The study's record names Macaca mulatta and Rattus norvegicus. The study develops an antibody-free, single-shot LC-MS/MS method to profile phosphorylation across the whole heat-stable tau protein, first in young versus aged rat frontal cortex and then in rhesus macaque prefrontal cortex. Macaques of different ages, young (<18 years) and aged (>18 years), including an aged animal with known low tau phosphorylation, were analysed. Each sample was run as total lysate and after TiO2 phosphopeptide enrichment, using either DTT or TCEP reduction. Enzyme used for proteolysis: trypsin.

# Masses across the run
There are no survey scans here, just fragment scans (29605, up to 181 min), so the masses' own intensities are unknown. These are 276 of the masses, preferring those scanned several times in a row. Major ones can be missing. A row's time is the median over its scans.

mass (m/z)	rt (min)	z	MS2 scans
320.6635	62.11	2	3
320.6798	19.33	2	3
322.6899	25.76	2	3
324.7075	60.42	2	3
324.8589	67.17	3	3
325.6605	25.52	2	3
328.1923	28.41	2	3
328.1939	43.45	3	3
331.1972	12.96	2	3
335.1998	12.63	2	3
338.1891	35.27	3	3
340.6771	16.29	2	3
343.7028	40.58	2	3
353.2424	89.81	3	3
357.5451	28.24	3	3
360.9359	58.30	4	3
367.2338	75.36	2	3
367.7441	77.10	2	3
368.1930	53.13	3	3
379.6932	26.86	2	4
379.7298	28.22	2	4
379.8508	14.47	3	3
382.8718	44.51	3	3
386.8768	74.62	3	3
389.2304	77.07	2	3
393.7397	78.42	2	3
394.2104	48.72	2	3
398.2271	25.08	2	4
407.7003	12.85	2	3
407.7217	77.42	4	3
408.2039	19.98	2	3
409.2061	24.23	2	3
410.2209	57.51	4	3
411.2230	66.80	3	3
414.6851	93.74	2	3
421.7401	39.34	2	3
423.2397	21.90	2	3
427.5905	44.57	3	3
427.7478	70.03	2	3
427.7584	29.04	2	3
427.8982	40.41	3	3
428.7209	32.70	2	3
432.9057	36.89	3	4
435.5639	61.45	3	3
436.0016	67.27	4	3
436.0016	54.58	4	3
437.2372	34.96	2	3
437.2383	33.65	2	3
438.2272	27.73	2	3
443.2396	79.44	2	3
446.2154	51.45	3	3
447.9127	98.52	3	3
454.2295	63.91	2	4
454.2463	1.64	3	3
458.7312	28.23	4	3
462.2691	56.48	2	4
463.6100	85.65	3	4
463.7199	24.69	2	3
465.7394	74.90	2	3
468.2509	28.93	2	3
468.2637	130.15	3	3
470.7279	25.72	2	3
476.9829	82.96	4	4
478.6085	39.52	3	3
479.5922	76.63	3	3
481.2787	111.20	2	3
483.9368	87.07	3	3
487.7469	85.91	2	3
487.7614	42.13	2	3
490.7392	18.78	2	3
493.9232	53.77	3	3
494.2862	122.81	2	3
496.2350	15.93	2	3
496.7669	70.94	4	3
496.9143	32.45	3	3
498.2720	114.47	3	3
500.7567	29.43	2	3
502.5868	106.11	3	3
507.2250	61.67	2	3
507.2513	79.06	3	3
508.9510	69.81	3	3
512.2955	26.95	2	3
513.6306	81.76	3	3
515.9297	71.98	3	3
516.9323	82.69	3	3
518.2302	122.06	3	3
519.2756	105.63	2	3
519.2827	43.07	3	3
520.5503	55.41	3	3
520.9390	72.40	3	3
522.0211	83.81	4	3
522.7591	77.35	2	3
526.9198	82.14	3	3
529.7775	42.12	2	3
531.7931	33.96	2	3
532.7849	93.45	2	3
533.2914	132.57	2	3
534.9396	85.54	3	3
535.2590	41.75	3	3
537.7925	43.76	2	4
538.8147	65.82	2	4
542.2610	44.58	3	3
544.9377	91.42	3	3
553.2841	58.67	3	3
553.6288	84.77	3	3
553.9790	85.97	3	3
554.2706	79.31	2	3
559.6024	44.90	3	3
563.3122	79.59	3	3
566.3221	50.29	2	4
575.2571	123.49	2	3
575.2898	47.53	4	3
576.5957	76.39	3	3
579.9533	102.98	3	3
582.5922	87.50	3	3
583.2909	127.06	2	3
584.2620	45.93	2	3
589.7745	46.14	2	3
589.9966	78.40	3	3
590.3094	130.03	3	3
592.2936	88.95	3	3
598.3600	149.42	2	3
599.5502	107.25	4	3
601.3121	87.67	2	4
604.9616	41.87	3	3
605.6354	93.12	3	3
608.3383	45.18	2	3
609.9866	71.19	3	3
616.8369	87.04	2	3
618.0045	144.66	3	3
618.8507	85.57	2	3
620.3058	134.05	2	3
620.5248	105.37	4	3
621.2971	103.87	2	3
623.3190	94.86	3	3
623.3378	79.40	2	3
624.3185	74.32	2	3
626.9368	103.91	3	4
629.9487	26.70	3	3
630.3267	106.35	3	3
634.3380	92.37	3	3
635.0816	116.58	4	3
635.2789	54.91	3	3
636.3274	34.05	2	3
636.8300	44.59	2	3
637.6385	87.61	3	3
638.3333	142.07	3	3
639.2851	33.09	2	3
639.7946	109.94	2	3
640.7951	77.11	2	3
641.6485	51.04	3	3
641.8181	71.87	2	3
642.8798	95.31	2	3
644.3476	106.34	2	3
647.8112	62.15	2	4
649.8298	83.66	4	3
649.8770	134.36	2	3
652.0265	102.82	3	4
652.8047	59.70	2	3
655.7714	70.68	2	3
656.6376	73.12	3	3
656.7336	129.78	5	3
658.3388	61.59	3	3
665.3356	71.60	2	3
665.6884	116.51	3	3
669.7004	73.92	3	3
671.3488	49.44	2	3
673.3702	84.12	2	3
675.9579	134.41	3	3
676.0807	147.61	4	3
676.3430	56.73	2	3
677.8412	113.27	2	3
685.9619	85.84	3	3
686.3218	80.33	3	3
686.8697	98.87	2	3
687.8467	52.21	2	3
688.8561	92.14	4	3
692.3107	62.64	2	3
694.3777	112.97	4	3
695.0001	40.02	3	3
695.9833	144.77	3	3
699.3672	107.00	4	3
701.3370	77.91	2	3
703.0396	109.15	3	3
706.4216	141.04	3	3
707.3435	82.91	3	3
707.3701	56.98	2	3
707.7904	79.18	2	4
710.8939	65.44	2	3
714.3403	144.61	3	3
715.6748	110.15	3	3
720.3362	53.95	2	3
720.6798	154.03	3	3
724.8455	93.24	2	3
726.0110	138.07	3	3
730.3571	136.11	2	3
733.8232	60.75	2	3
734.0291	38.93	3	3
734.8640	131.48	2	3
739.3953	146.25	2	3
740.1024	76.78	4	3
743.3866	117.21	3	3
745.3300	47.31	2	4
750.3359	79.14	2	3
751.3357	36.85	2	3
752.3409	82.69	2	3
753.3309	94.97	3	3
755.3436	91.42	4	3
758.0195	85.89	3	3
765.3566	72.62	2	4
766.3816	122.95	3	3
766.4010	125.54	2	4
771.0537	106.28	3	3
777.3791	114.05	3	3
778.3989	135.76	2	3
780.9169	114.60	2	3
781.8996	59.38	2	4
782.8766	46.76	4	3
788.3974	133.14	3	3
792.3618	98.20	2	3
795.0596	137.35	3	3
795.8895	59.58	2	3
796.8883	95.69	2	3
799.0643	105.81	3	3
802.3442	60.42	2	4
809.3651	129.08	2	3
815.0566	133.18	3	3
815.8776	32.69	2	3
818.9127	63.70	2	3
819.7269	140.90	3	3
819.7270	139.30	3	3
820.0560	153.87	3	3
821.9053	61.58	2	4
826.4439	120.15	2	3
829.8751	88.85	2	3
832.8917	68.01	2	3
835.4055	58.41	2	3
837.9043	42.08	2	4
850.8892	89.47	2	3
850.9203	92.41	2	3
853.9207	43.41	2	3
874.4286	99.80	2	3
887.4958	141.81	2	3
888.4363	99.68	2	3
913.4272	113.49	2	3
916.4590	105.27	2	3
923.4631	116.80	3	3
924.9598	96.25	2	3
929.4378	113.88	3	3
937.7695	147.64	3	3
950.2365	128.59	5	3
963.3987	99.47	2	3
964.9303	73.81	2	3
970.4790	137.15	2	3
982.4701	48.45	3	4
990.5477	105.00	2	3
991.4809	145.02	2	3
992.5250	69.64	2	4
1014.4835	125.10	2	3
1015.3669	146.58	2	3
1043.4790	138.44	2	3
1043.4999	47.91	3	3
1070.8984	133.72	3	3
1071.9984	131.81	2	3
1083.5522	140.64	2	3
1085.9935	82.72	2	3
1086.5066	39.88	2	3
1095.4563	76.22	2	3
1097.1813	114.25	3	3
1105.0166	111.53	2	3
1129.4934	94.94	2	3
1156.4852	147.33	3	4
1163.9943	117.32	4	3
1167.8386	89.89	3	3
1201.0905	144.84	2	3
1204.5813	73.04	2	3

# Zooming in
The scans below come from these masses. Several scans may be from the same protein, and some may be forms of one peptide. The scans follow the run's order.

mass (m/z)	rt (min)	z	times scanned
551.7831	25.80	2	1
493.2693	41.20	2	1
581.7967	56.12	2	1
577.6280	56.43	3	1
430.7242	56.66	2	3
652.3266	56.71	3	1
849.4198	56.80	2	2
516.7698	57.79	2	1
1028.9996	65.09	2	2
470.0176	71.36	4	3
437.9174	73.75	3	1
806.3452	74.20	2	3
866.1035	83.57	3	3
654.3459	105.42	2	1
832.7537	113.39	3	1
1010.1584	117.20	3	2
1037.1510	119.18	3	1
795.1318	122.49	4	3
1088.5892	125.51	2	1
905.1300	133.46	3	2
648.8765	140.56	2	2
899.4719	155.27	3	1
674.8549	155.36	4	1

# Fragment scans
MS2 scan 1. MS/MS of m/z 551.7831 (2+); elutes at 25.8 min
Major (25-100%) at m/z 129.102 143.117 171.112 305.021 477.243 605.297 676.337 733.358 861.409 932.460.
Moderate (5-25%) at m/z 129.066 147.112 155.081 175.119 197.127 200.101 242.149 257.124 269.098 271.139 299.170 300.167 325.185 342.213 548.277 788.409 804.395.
Marked peaks: 129.066: AG internal, 143.117: a2, 171.112: b2, 175.119: y1, 200.101: AGA internal, 242.149: b3, 257.124: AGAG internal, 299.170: b4, 477.243: y5, 548.277: y6, 605.297: y7, 676.337: y8, 733.358: y9, 804.395: y10, 861.409: y11, 932.460: y12
Leading candidate: AVAGAGAGAGASSR 99%

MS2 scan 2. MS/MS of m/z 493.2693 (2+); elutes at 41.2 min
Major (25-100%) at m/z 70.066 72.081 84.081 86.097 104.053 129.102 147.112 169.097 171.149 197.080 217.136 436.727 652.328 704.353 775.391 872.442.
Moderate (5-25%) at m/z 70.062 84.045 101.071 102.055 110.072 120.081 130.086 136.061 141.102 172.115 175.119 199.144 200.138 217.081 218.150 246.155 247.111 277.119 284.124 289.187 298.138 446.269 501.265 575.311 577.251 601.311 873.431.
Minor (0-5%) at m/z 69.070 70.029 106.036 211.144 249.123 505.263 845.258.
Marked peaks: 70.066: imm. P, 72.081: imm. V, 84.045: imm. E-H2O, 86.097: imm. L/I, 102.055: imm. E, 175.119: y1, 211.144: b2, 246.155: y2, 298.138: PAE internal, 436.727: y8++, 446.269: y4, 575.311: y5, 704.353: y6, 775.391: y7, 872.442: y8
Leading candidate: IPAEETVAR 99%

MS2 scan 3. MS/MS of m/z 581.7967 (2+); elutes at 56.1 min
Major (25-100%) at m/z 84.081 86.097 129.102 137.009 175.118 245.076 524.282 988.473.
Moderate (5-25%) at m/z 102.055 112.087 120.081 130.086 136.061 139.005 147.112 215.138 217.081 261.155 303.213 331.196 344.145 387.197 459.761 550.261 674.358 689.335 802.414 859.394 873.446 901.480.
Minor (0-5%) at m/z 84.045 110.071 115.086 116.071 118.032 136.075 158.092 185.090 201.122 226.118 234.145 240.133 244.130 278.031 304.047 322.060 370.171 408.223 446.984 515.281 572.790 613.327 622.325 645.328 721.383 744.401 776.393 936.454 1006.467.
Marked peaks: 84.045: imm. E-H2O, 86.097: imm. L/I, 102.055: imm. E, 112.087: imm. R-NH3, 136.075: imm. Y, 158.092: y1-NH3, 175.118: y1, 217.081: a2, 245.076: b2, 344.145: b3, 370.171: y3-NH3, 387.197: y3, 459.761: y7++, 515.281: y8-H2O++, 524.282: y8++, 550.261: y4, 572.790: precursor-H2O++, 613.327: b5, 689.335: y5-NH3, 776.393: b6, 802.414: y6-NH3, 873.446: b7, 901.480: y7-NH3, 988.473: b8
Leading candidate: DEVLRYPDR 99%

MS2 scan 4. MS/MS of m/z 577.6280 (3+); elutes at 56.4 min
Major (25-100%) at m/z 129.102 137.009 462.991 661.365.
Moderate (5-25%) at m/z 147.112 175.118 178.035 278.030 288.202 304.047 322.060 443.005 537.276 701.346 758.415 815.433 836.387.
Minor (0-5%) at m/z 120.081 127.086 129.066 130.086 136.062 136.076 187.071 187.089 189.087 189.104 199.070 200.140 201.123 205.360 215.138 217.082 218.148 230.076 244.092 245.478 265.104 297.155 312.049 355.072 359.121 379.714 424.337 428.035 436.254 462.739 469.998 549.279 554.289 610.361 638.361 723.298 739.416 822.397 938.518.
Marked peaks: 120.081: imm. F, 129.102: y1-H2O, 130.086: y1-NH3, 147.112: y1, 200.140: y2-H2O, 201.123: y2-NH3, 218.148: y2, 297.155: PQA internal, 379.714: y7++, 436.254: y4, 554.289: b5-H2O, 661.365: y6, 701.346: b6, 758.415: y7, 815.433: y8
Leading candidate: KLDQSESQGPPQAFAK 90%

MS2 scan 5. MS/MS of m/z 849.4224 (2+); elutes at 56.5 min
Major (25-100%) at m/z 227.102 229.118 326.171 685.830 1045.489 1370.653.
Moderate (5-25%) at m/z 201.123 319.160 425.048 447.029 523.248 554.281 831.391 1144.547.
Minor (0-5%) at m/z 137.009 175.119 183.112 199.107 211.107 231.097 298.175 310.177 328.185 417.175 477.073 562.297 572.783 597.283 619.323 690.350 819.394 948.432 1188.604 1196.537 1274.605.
Marked peaks: 175.119: y1, 199.107: PE-CO internal, 201.123: a2, 211.107: b2-H2O, 227.102: PE internal, 229.118: b2, 310.177: b3-H2O, 326.171: VPE internal, 328.185: b3, 523.248: y9++, 554.281: b5, 562.297: y5, 572.783: y10++, 685.830: y12++, 690.350: y6, 819.394: y7, 948.432: y8, 1045.489: y9, 1144.547: y10, 1370.653: y12
Leading candidate: EVVPEVPEEQGSKDR 99%

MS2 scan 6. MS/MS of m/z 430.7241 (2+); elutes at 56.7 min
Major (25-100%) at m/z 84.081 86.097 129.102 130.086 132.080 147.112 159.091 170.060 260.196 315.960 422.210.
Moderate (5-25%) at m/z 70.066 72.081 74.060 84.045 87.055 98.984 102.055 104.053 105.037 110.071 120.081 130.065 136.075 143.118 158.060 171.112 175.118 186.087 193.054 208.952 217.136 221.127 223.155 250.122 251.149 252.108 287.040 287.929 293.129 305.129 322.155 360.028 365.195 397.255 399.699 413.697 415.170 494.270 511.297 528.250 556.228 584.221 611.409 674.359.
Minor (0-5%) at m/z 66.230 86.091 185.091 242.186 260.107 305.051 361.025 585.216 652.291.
Marked peaks: no assignments
Leading candidate: no reliable match

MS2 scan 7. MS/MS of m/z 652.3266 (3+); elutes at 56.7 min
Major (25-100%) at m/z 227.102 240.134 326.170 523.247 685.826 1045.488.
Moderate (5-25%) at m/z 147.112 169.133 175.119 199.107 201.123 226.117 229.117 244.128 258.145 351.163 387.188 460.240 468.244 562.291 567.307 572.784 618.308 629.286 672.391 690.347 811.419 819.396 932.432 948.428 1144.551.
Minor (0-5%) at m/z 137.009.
Relative to scan 5, the neutral mass is about 257.13 Da heavier. Recurring here: that scan's y6, y7, y8, y9, y9++, y10, y10++ and y12++. Moved by the same mass: scan 5's b5 to 811.419 (b7 here).
Marked peaks: 175.119: y1, 199.107: PE-CO internal, 201.123: EV-CO internal, 227.102: PE internal, 229.117: EV internal, 240.134: b2-H2O, 244.128: KD internal, 258.145: b2, 326.170: VPE internal, 387.188: b3, 468.244: b4-H2O, 523.247: y9++, 562.291: y5, 567.307: b5-H2O, 572.784: y10++, 685.826: y12++, 690.347: y6, 811.419: b7, 819.396: y7, 948.428: y8, 1045.488: y9, 1144.551: y10
Leading candidate: EKEVVPEVPEEQGSKDR 99%

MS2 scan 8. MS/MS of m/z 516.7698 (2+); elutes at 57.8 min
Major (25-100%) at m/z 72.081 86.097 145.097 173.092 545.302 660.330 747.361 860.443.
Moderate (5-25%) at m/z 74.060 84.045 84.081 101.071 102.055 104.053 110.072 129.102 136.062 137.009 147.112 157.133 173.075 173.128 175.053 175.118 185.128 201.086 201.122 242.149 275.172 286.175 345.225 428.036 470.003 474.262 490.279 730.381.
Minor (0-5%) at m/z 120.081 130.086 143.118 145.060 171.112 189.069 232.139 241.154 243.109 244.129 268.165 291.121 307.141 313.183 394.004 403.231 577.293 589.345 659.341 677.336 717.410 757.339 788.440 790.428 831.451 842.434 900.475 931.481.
Marked peaks: 74.060: a1, 84.045: imm. E-H2O, 86.097: imm. L/I, 102.055: imm. E, 143.118: LG-CO internal, 145.097: a2, 157.133: AL-CO internal, 171.112: LG internal, 173.092: b2, 173.128: LS-CO internal, 175.118: y1, 185.128: AL internal, 201.086: AE internal, 201.122: LS internal, 232.139: y2, 268.165: b3-H2O, 286.175: b3, 345.225: y3, 474.262: y4, 545.302: y5, 660.330: y6, 747.361: y7, 842.434: y8-H2O, 860.443: y8, 931.481: y9
Leading candidate: TALSDAELGR 99%

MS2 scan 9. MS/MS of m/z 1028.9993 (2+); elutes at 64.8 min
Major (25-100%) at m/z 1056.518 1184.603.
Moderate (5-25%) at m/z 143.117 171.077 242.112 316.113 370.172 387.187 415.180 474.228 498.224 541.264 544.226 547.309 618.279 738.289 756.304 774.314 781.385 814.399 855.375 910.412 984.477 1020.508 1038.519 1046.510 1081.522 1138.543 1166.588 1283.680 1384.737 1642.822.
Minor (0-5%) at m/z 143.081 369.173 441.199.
Marked peaks: 316.113: b3, 387.187: a4, 415.180: b4, 541.264: b10-NH3++, 544.226: b5, 547.309: y5, 756.304: b7-H2O, 774.314: b7, 855.375: b8-H2O, 1038.519: y10-H2O, 1056.518: y10, 1081.522: b10-NH3, 1138.543: b11-NH3, 1166.588: y11-H2O, 1184.603: y11, 1283.680: y12, 1384.737: y13, 1642.822: y15
Leading candidate: EDAVEETVKPGPEEGTLEK 90%

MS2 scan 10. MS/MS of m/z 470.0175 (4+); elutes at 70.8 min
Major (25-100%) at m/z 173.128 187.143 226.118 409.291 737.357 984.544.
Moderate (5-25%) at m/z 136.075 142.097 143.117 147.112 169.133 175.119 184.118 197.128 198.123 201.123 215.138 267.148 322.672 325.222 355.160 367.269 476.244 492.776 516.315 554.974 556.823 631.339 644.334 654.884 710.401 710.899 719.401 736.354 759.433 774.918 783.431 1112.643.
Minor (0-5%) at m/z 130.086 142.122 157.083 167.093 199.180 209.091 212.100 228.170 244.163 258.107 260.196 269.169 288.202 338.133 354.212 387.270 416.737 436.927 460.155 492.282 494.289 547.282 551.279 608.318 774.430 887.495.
Marked peaks: 175.119: y1, 187.143: a2, 197.128: b2-H2O, 198.123: PQ-CO internal, 215.138: b2, 226.118: PQ internal, 228.170: VK internal, 258.107: QE internal, 288.202: y2, 325.222: PVK internal, 354.212: KPQ internal, 355.160: PQE internal, 387.270: y3, 436.927: y11+++, 492.776: y8++, 516.315: y4, 551.279: b5-H2O, 554.974: y14+++, 556.823: y9++, 631.339: y5, 654.884: y11++, 710.401: y12-H2O++, 710.899: y12-H2O++ isotope, 719.401: y12++, 759.433: y6, 774.430: y13-H2O++, 774.918: y13-NH3++, 783.431: y13++, 887.495: y7, 984.544: y8, 1112.643: y9
Leading candidate: TLPQEPVKPQKDEVLR 99%

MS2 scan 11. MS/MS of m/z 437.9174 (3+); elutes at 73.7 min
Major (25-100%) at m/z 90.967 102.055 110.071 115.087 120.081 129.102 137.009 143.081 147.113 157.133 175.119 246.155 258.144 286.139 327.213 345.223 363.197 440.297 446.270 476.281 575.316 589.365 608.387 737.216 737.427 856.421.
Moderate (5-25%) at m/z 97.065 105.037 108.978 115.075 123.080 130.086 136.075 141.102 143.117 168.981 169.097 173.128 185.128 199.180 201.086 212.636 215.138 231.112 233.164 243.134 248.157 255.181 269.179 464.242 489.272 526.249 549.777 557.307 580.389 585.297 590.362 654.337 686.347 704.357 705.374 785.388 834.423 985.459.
Relative to scan 2, the neutral mass is about 326.21 Da heavier. Recurring here: that scan's y1, y2, y4, y5 and y6.
Marked peaks: 102.055: imm. E, 143.117: a2, 175.119: y1, 246.155: y2, 269.179: b5++, 327.213: b3, 345.223: y3, 440.297: b4, 446.270: y4, 557.307: y5-H2O, 575.316: y5, 580.389: a6, 608.387: b6, 686.347: y6-H2O, 704.357: y6, 737.427: b7
Leading candidate: GLRIPAEETVAR 99%
Probable co-eluting peptide: AAALEAMKDYTK (3+), giving 143.081: b2, 147.113: y1, 526.249: y4, 785.388: y6, 856.421: y7, 985.459: y8

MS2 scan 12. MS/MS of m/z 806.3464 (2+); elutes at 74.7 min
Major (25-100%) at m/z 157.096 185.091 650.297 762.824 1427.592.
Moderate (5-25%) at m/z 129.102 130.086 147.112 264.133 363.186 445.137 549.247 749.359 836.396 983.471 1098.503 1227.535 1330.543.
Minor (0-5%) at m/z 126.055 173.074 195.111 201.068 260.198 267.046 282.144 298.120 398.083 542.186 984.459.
Marked peaks: 129.102: y1-H2O, 130.086: y1-NH3, 147.112: y1, 157.096: a2, 173.074: PC-CO internal, 185.091: b2, 195.111: PP internal, 201.068: PC internal, 264.133: b3-H2O, 282.144: b3, 298.120: PPC internal, 363.186: y3, 445.137: PCED internal, 542.186: PPCED internal, 549.247: y5, 650.297: y6, 749.359: y7, 762.824: y14++, 836.396: y8, 983.471: y9, 1098.503: y10, 1227.535: y11, 1330.543: y12, 1427.592: y13
Leading candidate: SPPCEDFSVTGESEK 99%

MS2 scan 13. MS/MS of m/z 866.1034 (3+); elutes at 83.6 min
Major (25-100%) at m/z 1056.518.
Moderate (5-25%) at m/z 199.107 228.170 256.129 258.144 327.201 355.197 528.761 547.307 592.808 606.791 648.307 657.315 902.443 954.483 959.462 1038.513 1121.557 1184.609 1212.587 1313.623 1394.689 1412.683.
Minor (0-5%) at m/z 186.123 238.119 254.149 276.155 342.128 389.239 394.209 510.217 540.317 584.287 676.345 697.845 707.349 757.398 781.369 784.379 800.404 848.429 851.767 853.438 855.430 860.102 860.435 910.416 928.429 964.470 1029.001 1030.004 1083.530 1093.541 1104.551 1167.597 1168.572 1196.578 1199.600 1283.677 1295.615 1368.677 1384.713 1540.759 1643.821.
Against scan 9, the neutral mass is about 539.30 Da heavier. Recurring here: scan 9's y5, y10, y11, y12 and y13. Moved by the same mass: that scan's b3 to 855.430 (b9 here), b4 to 954.483 (b10 here), b5 to 1083.530 (b11 here), b7 to 1313.623 (b13 here).
Marked peaks: 186.123: GK internal, 199.107: b2, 228.170: VK internal, 238.119: b3-H2O, 254.149: PGV internal, 256.129: b3, 258.144: y2-H2O, 276.155: y2, 327.201: a4, 355.197: b4, 389.239: y3, 394.209: b5-H2O, 510.217: PGPEE internal, 528.761: y10++, 540.317: b6, 547.307: y5, 584.287: y11-NH3++, 592.808: y11++, 606.791: b12++, 648.307: b13-H2O++, 657.315: b13++, 676.345: y6, 697.845: b14-H2O++, 757.398: y14++, 784.379: b8, 855.430: b9, 860.102: precursor-H2O+++, 860.435: precursor-NH3+++, 902.443: y8, 954.483: b10, 959.462: y9, 964.470: y18++, 1029.001: y19++, 1038.513: y10-H2O, 1056.518: y10, 1083.530: b11, 1104.551: b22++, 1121.557: y21++, 1167.597: y11-NH3, 1184.609: y11, 1199.600: y23++, 1212.587: b12, 1283.677: y12, 1295.615: b13-H2O, 1313.623: b13, 1384.713: y13, 1394.689: b14-H2O, 1412.683: b14, 1540.759: b15
Leading candidate: TPGVGKEDAVEETVKPGPEEGTLEK 99%

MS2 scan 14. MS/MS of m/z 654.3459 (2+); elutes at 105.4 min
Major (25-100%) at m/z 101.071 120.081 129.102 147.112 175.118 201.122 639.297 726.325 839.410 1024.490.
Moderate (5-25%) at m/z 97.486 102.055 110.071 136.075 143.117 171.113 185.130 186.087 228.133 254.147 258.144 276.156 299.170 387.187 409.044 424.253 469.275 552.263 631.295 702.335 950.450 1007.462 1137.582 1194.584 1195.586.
Marked peaks: 101.071: imm. Q, 102.055: imm. E, 120.081: imm. F, 129.102: y1-H2O, 143.117: a2, 147.112: y1, 171.113: b2, 186.087: GQ internal, 201.122: IS internal, 228.133: GIG internal, 258.144: y2-H2O, 276.156: y2, 299.170: IGQ internal, 387.187: y3-H2O, 469.275: b5, 552.263: y4, 639.297: y5, 726.325: y6, 839.410: y7, 950.450: y8-NH3, 1007.462: y9-NH3, 1024.490: y9, 1137.582: y10, 1194.584: y11, 1195.586: y11 isotope
Leading candidate: LGIGQISSFEEK 99%

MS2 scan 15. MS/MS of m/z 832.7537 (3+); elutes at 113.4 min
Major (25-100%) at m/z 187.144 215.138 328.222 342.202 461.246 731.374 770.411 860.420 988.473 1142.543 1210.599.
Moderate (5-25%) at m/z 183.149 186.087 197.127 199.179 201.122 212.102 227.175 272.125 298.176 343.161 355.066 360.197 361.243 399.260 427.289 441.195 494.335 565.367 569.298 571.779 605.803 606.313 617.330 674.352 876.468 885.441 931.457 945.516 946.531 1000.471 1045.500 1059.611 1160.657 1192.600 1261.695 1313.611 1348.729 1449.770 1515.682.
Marked peaks: 186.087: AGG internal, 187.144: a2, 197.127: b2-H2O, 199.179: LL-CO internal, 201.122: VT internal, 212.102: GGP internal, 215.138: b2, 227.175: LL internal, 272.125: AAE internal, 328.222: b3, 343.161: AAAE internal, 360.197: y4, 461.246: y5, 494.335: b5-H2O, 565.367: b6-H2O, 571.779: y14++, 617.330: y7, 674.352: y8, 731.374: y9, 860.420: y10, 931.457: y11, 988.473: y12, 1045.500: y13, 1142.543: y14, 1313.611: y17
Leading candidate: TLLLAAAEGAAGGSGGGPGGAEGGGVTGGAR 90%

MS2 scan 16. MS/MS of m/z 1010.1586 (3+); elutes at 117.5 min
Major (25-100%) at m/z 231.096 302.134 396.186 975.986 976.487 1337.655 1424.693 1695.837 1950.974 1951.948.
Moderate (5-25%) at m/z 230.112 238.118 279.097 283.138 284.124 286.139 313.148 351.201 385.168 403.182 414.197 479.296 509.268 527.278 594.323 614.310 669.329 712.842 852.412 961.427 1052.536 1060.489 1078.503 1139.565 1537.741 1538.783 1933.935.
Marked peaks: 230.112: TQ internal, 231.096: b2, 279.097: DY internal, 284.124: b3-H2O, 286.139: GLD internal, 302.134: b3, 313.148: PSAG internal, 351.201: y3, 385.168: b4-H2O, 403.182: b4, 414.197: QGLD internal, 479.296: y4, 527.278: PSAGTI internal, 594.323: y5, 669.329: y12++, 712.842: y13++, 852.412: y7, 961.427: b9-H2O, 975.986: y19++, 976.487: y19++ isotope, 1052.536: y9, 1060.489: b10-H2O, 1078.503: b10, 1139.565: y10, 1337.655: y12, 1424.693: y13, 1695.837: y16, 1933.935: y19-NH3, 1950.974: y19
Leading candidate: TEATQGLDYVPSAGTISPTSSLEEDKGFK 90%

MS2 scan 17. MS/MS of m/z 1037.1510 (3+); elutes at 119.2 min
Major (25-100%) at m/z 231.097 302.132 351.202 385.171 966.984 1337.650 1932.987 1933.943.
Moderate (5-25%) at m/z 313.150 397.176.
Marked peaks: 231.097: b2, 302.132: b3, 313.150: PSAG internal, 351.202: y3, 385.171: b4-H2O, 966.984: y19-H3PO4++, 1337.650: y12, 1932.987: y19-H3PO4
Leading candidate: TEATQGLDYVPSAGTIS[Phospho]PTSSLEEDKGFK with an M+1 precursor 40%; else TEATQGLDYVPS[Phospho]AGTISPTSSLEEDKGFK with an M+1 precursor 10%; else TEATQGLDYVPSAGT[Phospho]ISPTSSLEEDKGFK with an M+1 precursor 5%; else none of these 45%

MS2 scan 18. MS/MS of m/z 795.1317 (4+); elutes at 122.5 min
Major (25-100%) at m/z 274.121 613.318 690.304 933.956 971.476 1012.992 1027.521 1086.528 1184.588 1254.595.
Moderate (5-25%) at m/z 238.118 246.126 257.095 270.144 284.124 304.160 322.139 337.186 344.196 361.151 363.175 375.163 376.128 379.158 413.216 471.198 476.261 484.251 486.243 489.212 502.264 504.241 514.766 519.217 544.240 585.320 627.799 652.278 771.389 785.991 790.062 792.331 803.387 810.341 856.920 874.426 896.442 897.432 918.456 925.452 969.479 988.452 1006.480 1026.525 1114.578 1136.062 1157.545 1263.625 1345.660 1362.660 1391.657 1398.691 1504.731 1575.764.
Marked peaks: 246.126: a2, 274.121: b2, 284.124: PGE internal, 304.160: y2, 322.139: YGT internal, 344.196: PVF internal, 361.151: b3, 363.175: APGH internal, 376.128: C[Carbamidomethyl]SQ internal, 379.158: SQY internal, 471.198: b4-H2O, 476.261: PGHAL internal, 486.243: y9++, 489.212: b4, 502.264: PVFSA internal, 504.241: y4, 613.318: PGHALH internal, 627.799: y12++, 652.278: b5, 690.304: y6, 790.062: y23+++, 792.331: b7-H2O, 803.387: y7, 810.341: b7, 856.920: y16++, 874.426: y8, 925.452: y18-NH3++, 933.956: y18++, 969.479: y19++, 971.476: y9, 988.452: b9-H2O, 1006.480: b9, 1012.992: y20++, 1086.528: y21++, 1136.062: y22++, 1157.545: y11, 1184.588: y23++, 1254.595: y12, 1263.625: y25++, 1391.657: y13, 1504.731: y14, 1575.764: y15
Leading candidate: LC[Carbamidomethyl]SQYGTPVFSAPGHALHPGEPALGEAEER 99%

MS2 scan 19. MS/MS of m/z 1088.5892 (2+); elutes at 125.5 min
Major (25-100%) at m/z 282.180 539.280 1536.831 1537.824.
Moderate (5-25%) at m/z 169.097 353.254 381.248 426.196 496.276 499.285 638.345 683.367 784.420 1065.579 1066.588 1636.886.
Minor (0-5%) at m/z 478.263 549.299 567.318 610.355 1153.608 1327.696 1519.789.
Marked peaks: 282.180: PAL internal, 381.248: PALV internal, 426.196: b5, 499.285: y5, 539.280: b6, 610.355: a7, 638.345: b7, 683.367: y7, 784.420: y8, 1065.579: y11, 1066.588: y11 isotope, 1519.789: y16-NH3, 1536.831: y16, 1537.824: y16 isotope
Leading candidate: DAAPALVPLSSSPLATPSPPGTK with an M+2 precursor 90%

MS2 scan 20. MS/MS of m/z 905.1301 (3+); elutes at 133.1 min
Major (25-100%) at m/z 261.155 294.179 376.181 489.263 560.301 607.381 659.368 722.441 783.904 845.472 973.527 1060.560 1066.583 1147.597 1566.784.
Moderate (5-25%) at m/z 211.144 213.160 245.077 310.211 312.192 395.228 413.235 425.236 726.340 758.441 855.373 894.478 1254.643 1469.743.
Marked peaks: 211.144: LP internal, 213.160: b2, 245.077: ED internal, 261.155: y2, 294.179: PLT-H2O internal, 310.211: b3, 312.192: PLT internal, 376.181: y3, 413.235: PLTT internal, 425.236: PLVD internal, 489.263: y4, 560.301: y5, 607.381: b6-H2O, 659.368: y6, 722.441: b7, 758.441: y7, 845.472: y8, 973.527: y10, 1060.560: y11, 1147.597: y12, 1566.784: b15
Leading candidate: VLPLTTPLVDGEDESSSGASVVAIDNK 99%

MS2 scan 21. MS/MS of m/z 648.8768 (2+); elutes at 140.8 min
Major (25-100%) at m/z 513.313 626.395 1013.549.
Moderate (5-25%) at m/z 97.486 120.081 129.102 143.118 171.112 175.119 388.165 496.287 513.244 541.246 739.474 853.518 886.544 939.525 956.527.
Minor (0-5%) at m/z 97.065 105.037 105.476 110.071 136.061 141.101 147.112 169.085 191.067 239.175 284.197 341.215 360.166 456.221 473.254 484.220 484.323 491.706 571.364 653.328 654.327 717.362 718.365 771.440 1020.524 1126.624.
Marked peaks: 143.118: a2, 171.112: b2, 175.119: y1, 284.197: b3, 341.215: b4, 388.165: LGCN internal, 496.287: y4-NH3, 513.313: y4, 541.246: b6-NH3, 626.395: y5, 653.328: b7-H2O, 654.327: b7-NH3, 739.474: y6, 853.518: y7, 956.527: y8, 1013.549: y9, 1126.624: y10
Leading candidate: GLLGCNIIPLQR 99%

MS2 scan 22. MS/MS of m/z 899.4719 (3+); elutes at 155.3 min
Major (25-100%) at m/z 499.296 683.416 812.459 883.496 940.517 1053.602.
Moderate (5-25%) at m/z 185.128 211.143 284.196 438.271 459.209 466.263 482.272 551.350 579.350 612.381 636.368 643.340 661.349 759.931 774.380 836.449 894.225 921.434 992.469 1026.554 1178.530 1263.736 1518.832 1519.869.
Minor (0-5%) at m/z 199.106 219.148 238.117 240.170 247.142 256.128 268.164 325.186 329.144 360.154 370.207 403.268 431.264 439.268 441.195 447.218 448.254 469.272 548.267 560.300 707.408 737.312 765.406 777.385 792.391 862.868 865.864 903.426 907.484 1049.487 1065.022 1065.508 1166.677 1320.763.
Marked peaks: 185.128: b2, 199.106: PT internal, 211.143: PI internal, 219.148: VF-CO internal, 238.117: PTG-H2O internal, 247.142: VF internal, 256.128: PTG internal, 268.164: GPI internal, 284.196: b3, 325.186: LPGG internal, 329.144: GAEA internal, 403.268: a4, 431.264: b4, 466.263: PTGPI internal, 482.272: y5-NH3, 499.296: y5, 560.300: b5, 579.350: PTGPIL internal, 612.381: y6, 643.340: b6-H2O, 661.349: b6, 683.416: y7, 759.931: y16++, 774.380: b7-H2O, 792.391: b7, 812.459: y8, 883.496: y9, 903.426: b8-H2O, 921.434: b8, 940.517: y10, 992.469: b9, 1049.487: b10, 1053.602: y11, 1166.677: y12, 1178.530: b11, 1263.736: y13, 1320.763: y14
Leading candidate: AIVFETMEAGEPTGPILGAEALPGGLR 99%

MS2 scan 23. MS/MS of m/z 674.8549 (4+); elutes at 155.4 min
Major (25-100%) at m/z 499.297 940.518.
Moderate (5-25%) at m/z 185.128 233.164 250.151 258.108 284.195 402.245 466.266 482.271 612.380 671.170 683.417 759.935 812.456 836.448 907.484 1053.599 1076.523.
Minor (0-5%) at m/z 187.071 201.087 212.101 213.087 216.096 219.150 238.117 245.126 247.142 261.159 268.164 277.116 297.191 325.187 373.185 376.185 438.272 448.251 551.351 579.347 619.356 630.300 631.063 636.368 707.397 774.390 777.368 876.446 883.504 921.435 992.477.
Same neutral mass as scan 22, in a different charge state and at about the same time. The peaks in common include that scan's y5, y6, y7, y8, y9, y10, y11 and y16++.
Marked peaks: 185.128: b2, 187.071: GE internal, 201.087: EA internal, 212.101: PGG internal, 219.150: VF-CO internal, 247.142: VF internal, 250.151: y5++, 258.108: EAG internal, 268.164: GPI internal, 277.116: FE internal, 284.195: b3, 325.187: LPGG internal, 376.185: VFE internal, 402.245: y4, 466.266: PTGPI internal, 482.271: y5-NH3, 499.297: y5, 579.347: PTGPIL internal, 612.380: y6, 683.417: y7, 759.935: y16++, 774.390: b7-H2O, 812.456: y8, 883.504: y9, 921.435: b8, 940.518: y10, 992.477: b9, 1053.599: y11
Leading candidate: AIVFETMEAGEPTGPILGAEALPGGLR 99%

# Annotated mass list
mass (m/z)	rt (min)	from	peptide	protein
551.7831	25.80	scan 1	AVAGAGAGAGASSR	PRR36
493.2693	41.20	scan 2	IPAEETVAR	PRR36
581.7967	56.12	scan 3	DEVLRYPDR	Microtubule associated protein 1A (G7MX09)
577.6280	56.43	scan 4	KLDQSESQGPPQAFAK	PSMD9
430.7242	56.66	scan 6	unknown	-
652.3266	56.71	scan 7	EKEVVPEVPEEQGSKDR	Microtubule associated protein 1A (G7MX09)
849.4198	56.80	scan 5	EVVPEVPEEQGSKDR	Microtubule associated protein 1A (G7MX09)
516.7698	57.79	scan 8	TALSDAELGR	PRR36
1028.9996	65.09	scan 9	EDAVEETVKPGPEEGTLEK	Microtubule associated protein 1A (G7MX09)
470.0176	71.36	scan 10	TLPQEPVKPQKDEVLR	Microtubule associated protein 1A (G7MX09)
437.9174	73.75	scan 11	GLRIPAEETVAR	PRR36
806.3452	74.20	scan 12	SPPCEDFSVTGESEK	Microtubule associated protein 1A (G7MX09)
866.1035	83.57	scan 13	TPGVGKEDAVEETVKPGPEEGTLEK	Microtubule associated protein 1A (G7MX09)
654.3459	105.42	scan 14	LGIGQISSFEEK	MDH2
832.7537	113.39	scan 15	TLLLAAAEGAAGGSGGGPGGAEGGGVTGGAR	PRR36
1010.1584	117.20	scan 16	TEATQGLDYVPSAGTISPTSSLEEDKGFK	Microtubule associated protein 1A (G7MX09)
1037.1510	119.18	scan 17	TEATQGLDYVPSAGTIS[Phospho]PTSSLEEDKGFK with an M+1 precursor (only a guess)	Microtubule associated protein 1A (G7MX09), if the peptide is right
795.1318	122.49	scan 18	LC[Carbamidomethyl]SQYGTPVFSAPGHALHPGEPALGEAEER	Microtubule associated protein 1A (G7MX09)
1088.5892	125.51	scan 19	DAAPALVPLSSSPLATPSPPGTK with an M+2 precursor	PRR36
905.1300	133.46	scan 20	VLPLTTPLVDGEDESSSGASVVAIDNK	TSC22D1
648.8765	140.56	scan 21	GLLGCNIIPLQR	PSMD9
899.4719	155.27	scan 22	AIVFETMEAGEPTGPILGAEALPGGLR	Microtubule associated protein 1A (G7MX09)
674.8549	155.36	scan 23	AIVFETMEAGEPTGPILGAEALPGGLR	Microtubule associated protein 1A (G7MX09)

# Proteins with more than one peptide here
- Scans 1, 2, 8, 11, 15 and 19: 6 peptides of Proline rich 36 (PRR36, F7AVI8). These scans cover residues 132-143, 290-312, 1204-1217 and 1244-1284 of its 1326 residues.
- Scans 3, 5, 7, 9, 10, 12, 13, 16, 18, 22 and 23: 10 peptides of Microtubule associated protein 1A (EGK_17426, G7MX09). These scans cover residues 830-846, 1118-1161, 1192-1221, 1274-1298 and 1335-1381 of its 2992 residues. Scan 17 may belong here too.
- Scans 4 and 21: 2 peptides of 26S proteasome non-ATPase regulatory subunit 9 (PSMD9, G7N617). These scans cover residues 123-138 and 212-223 of its 223 residues.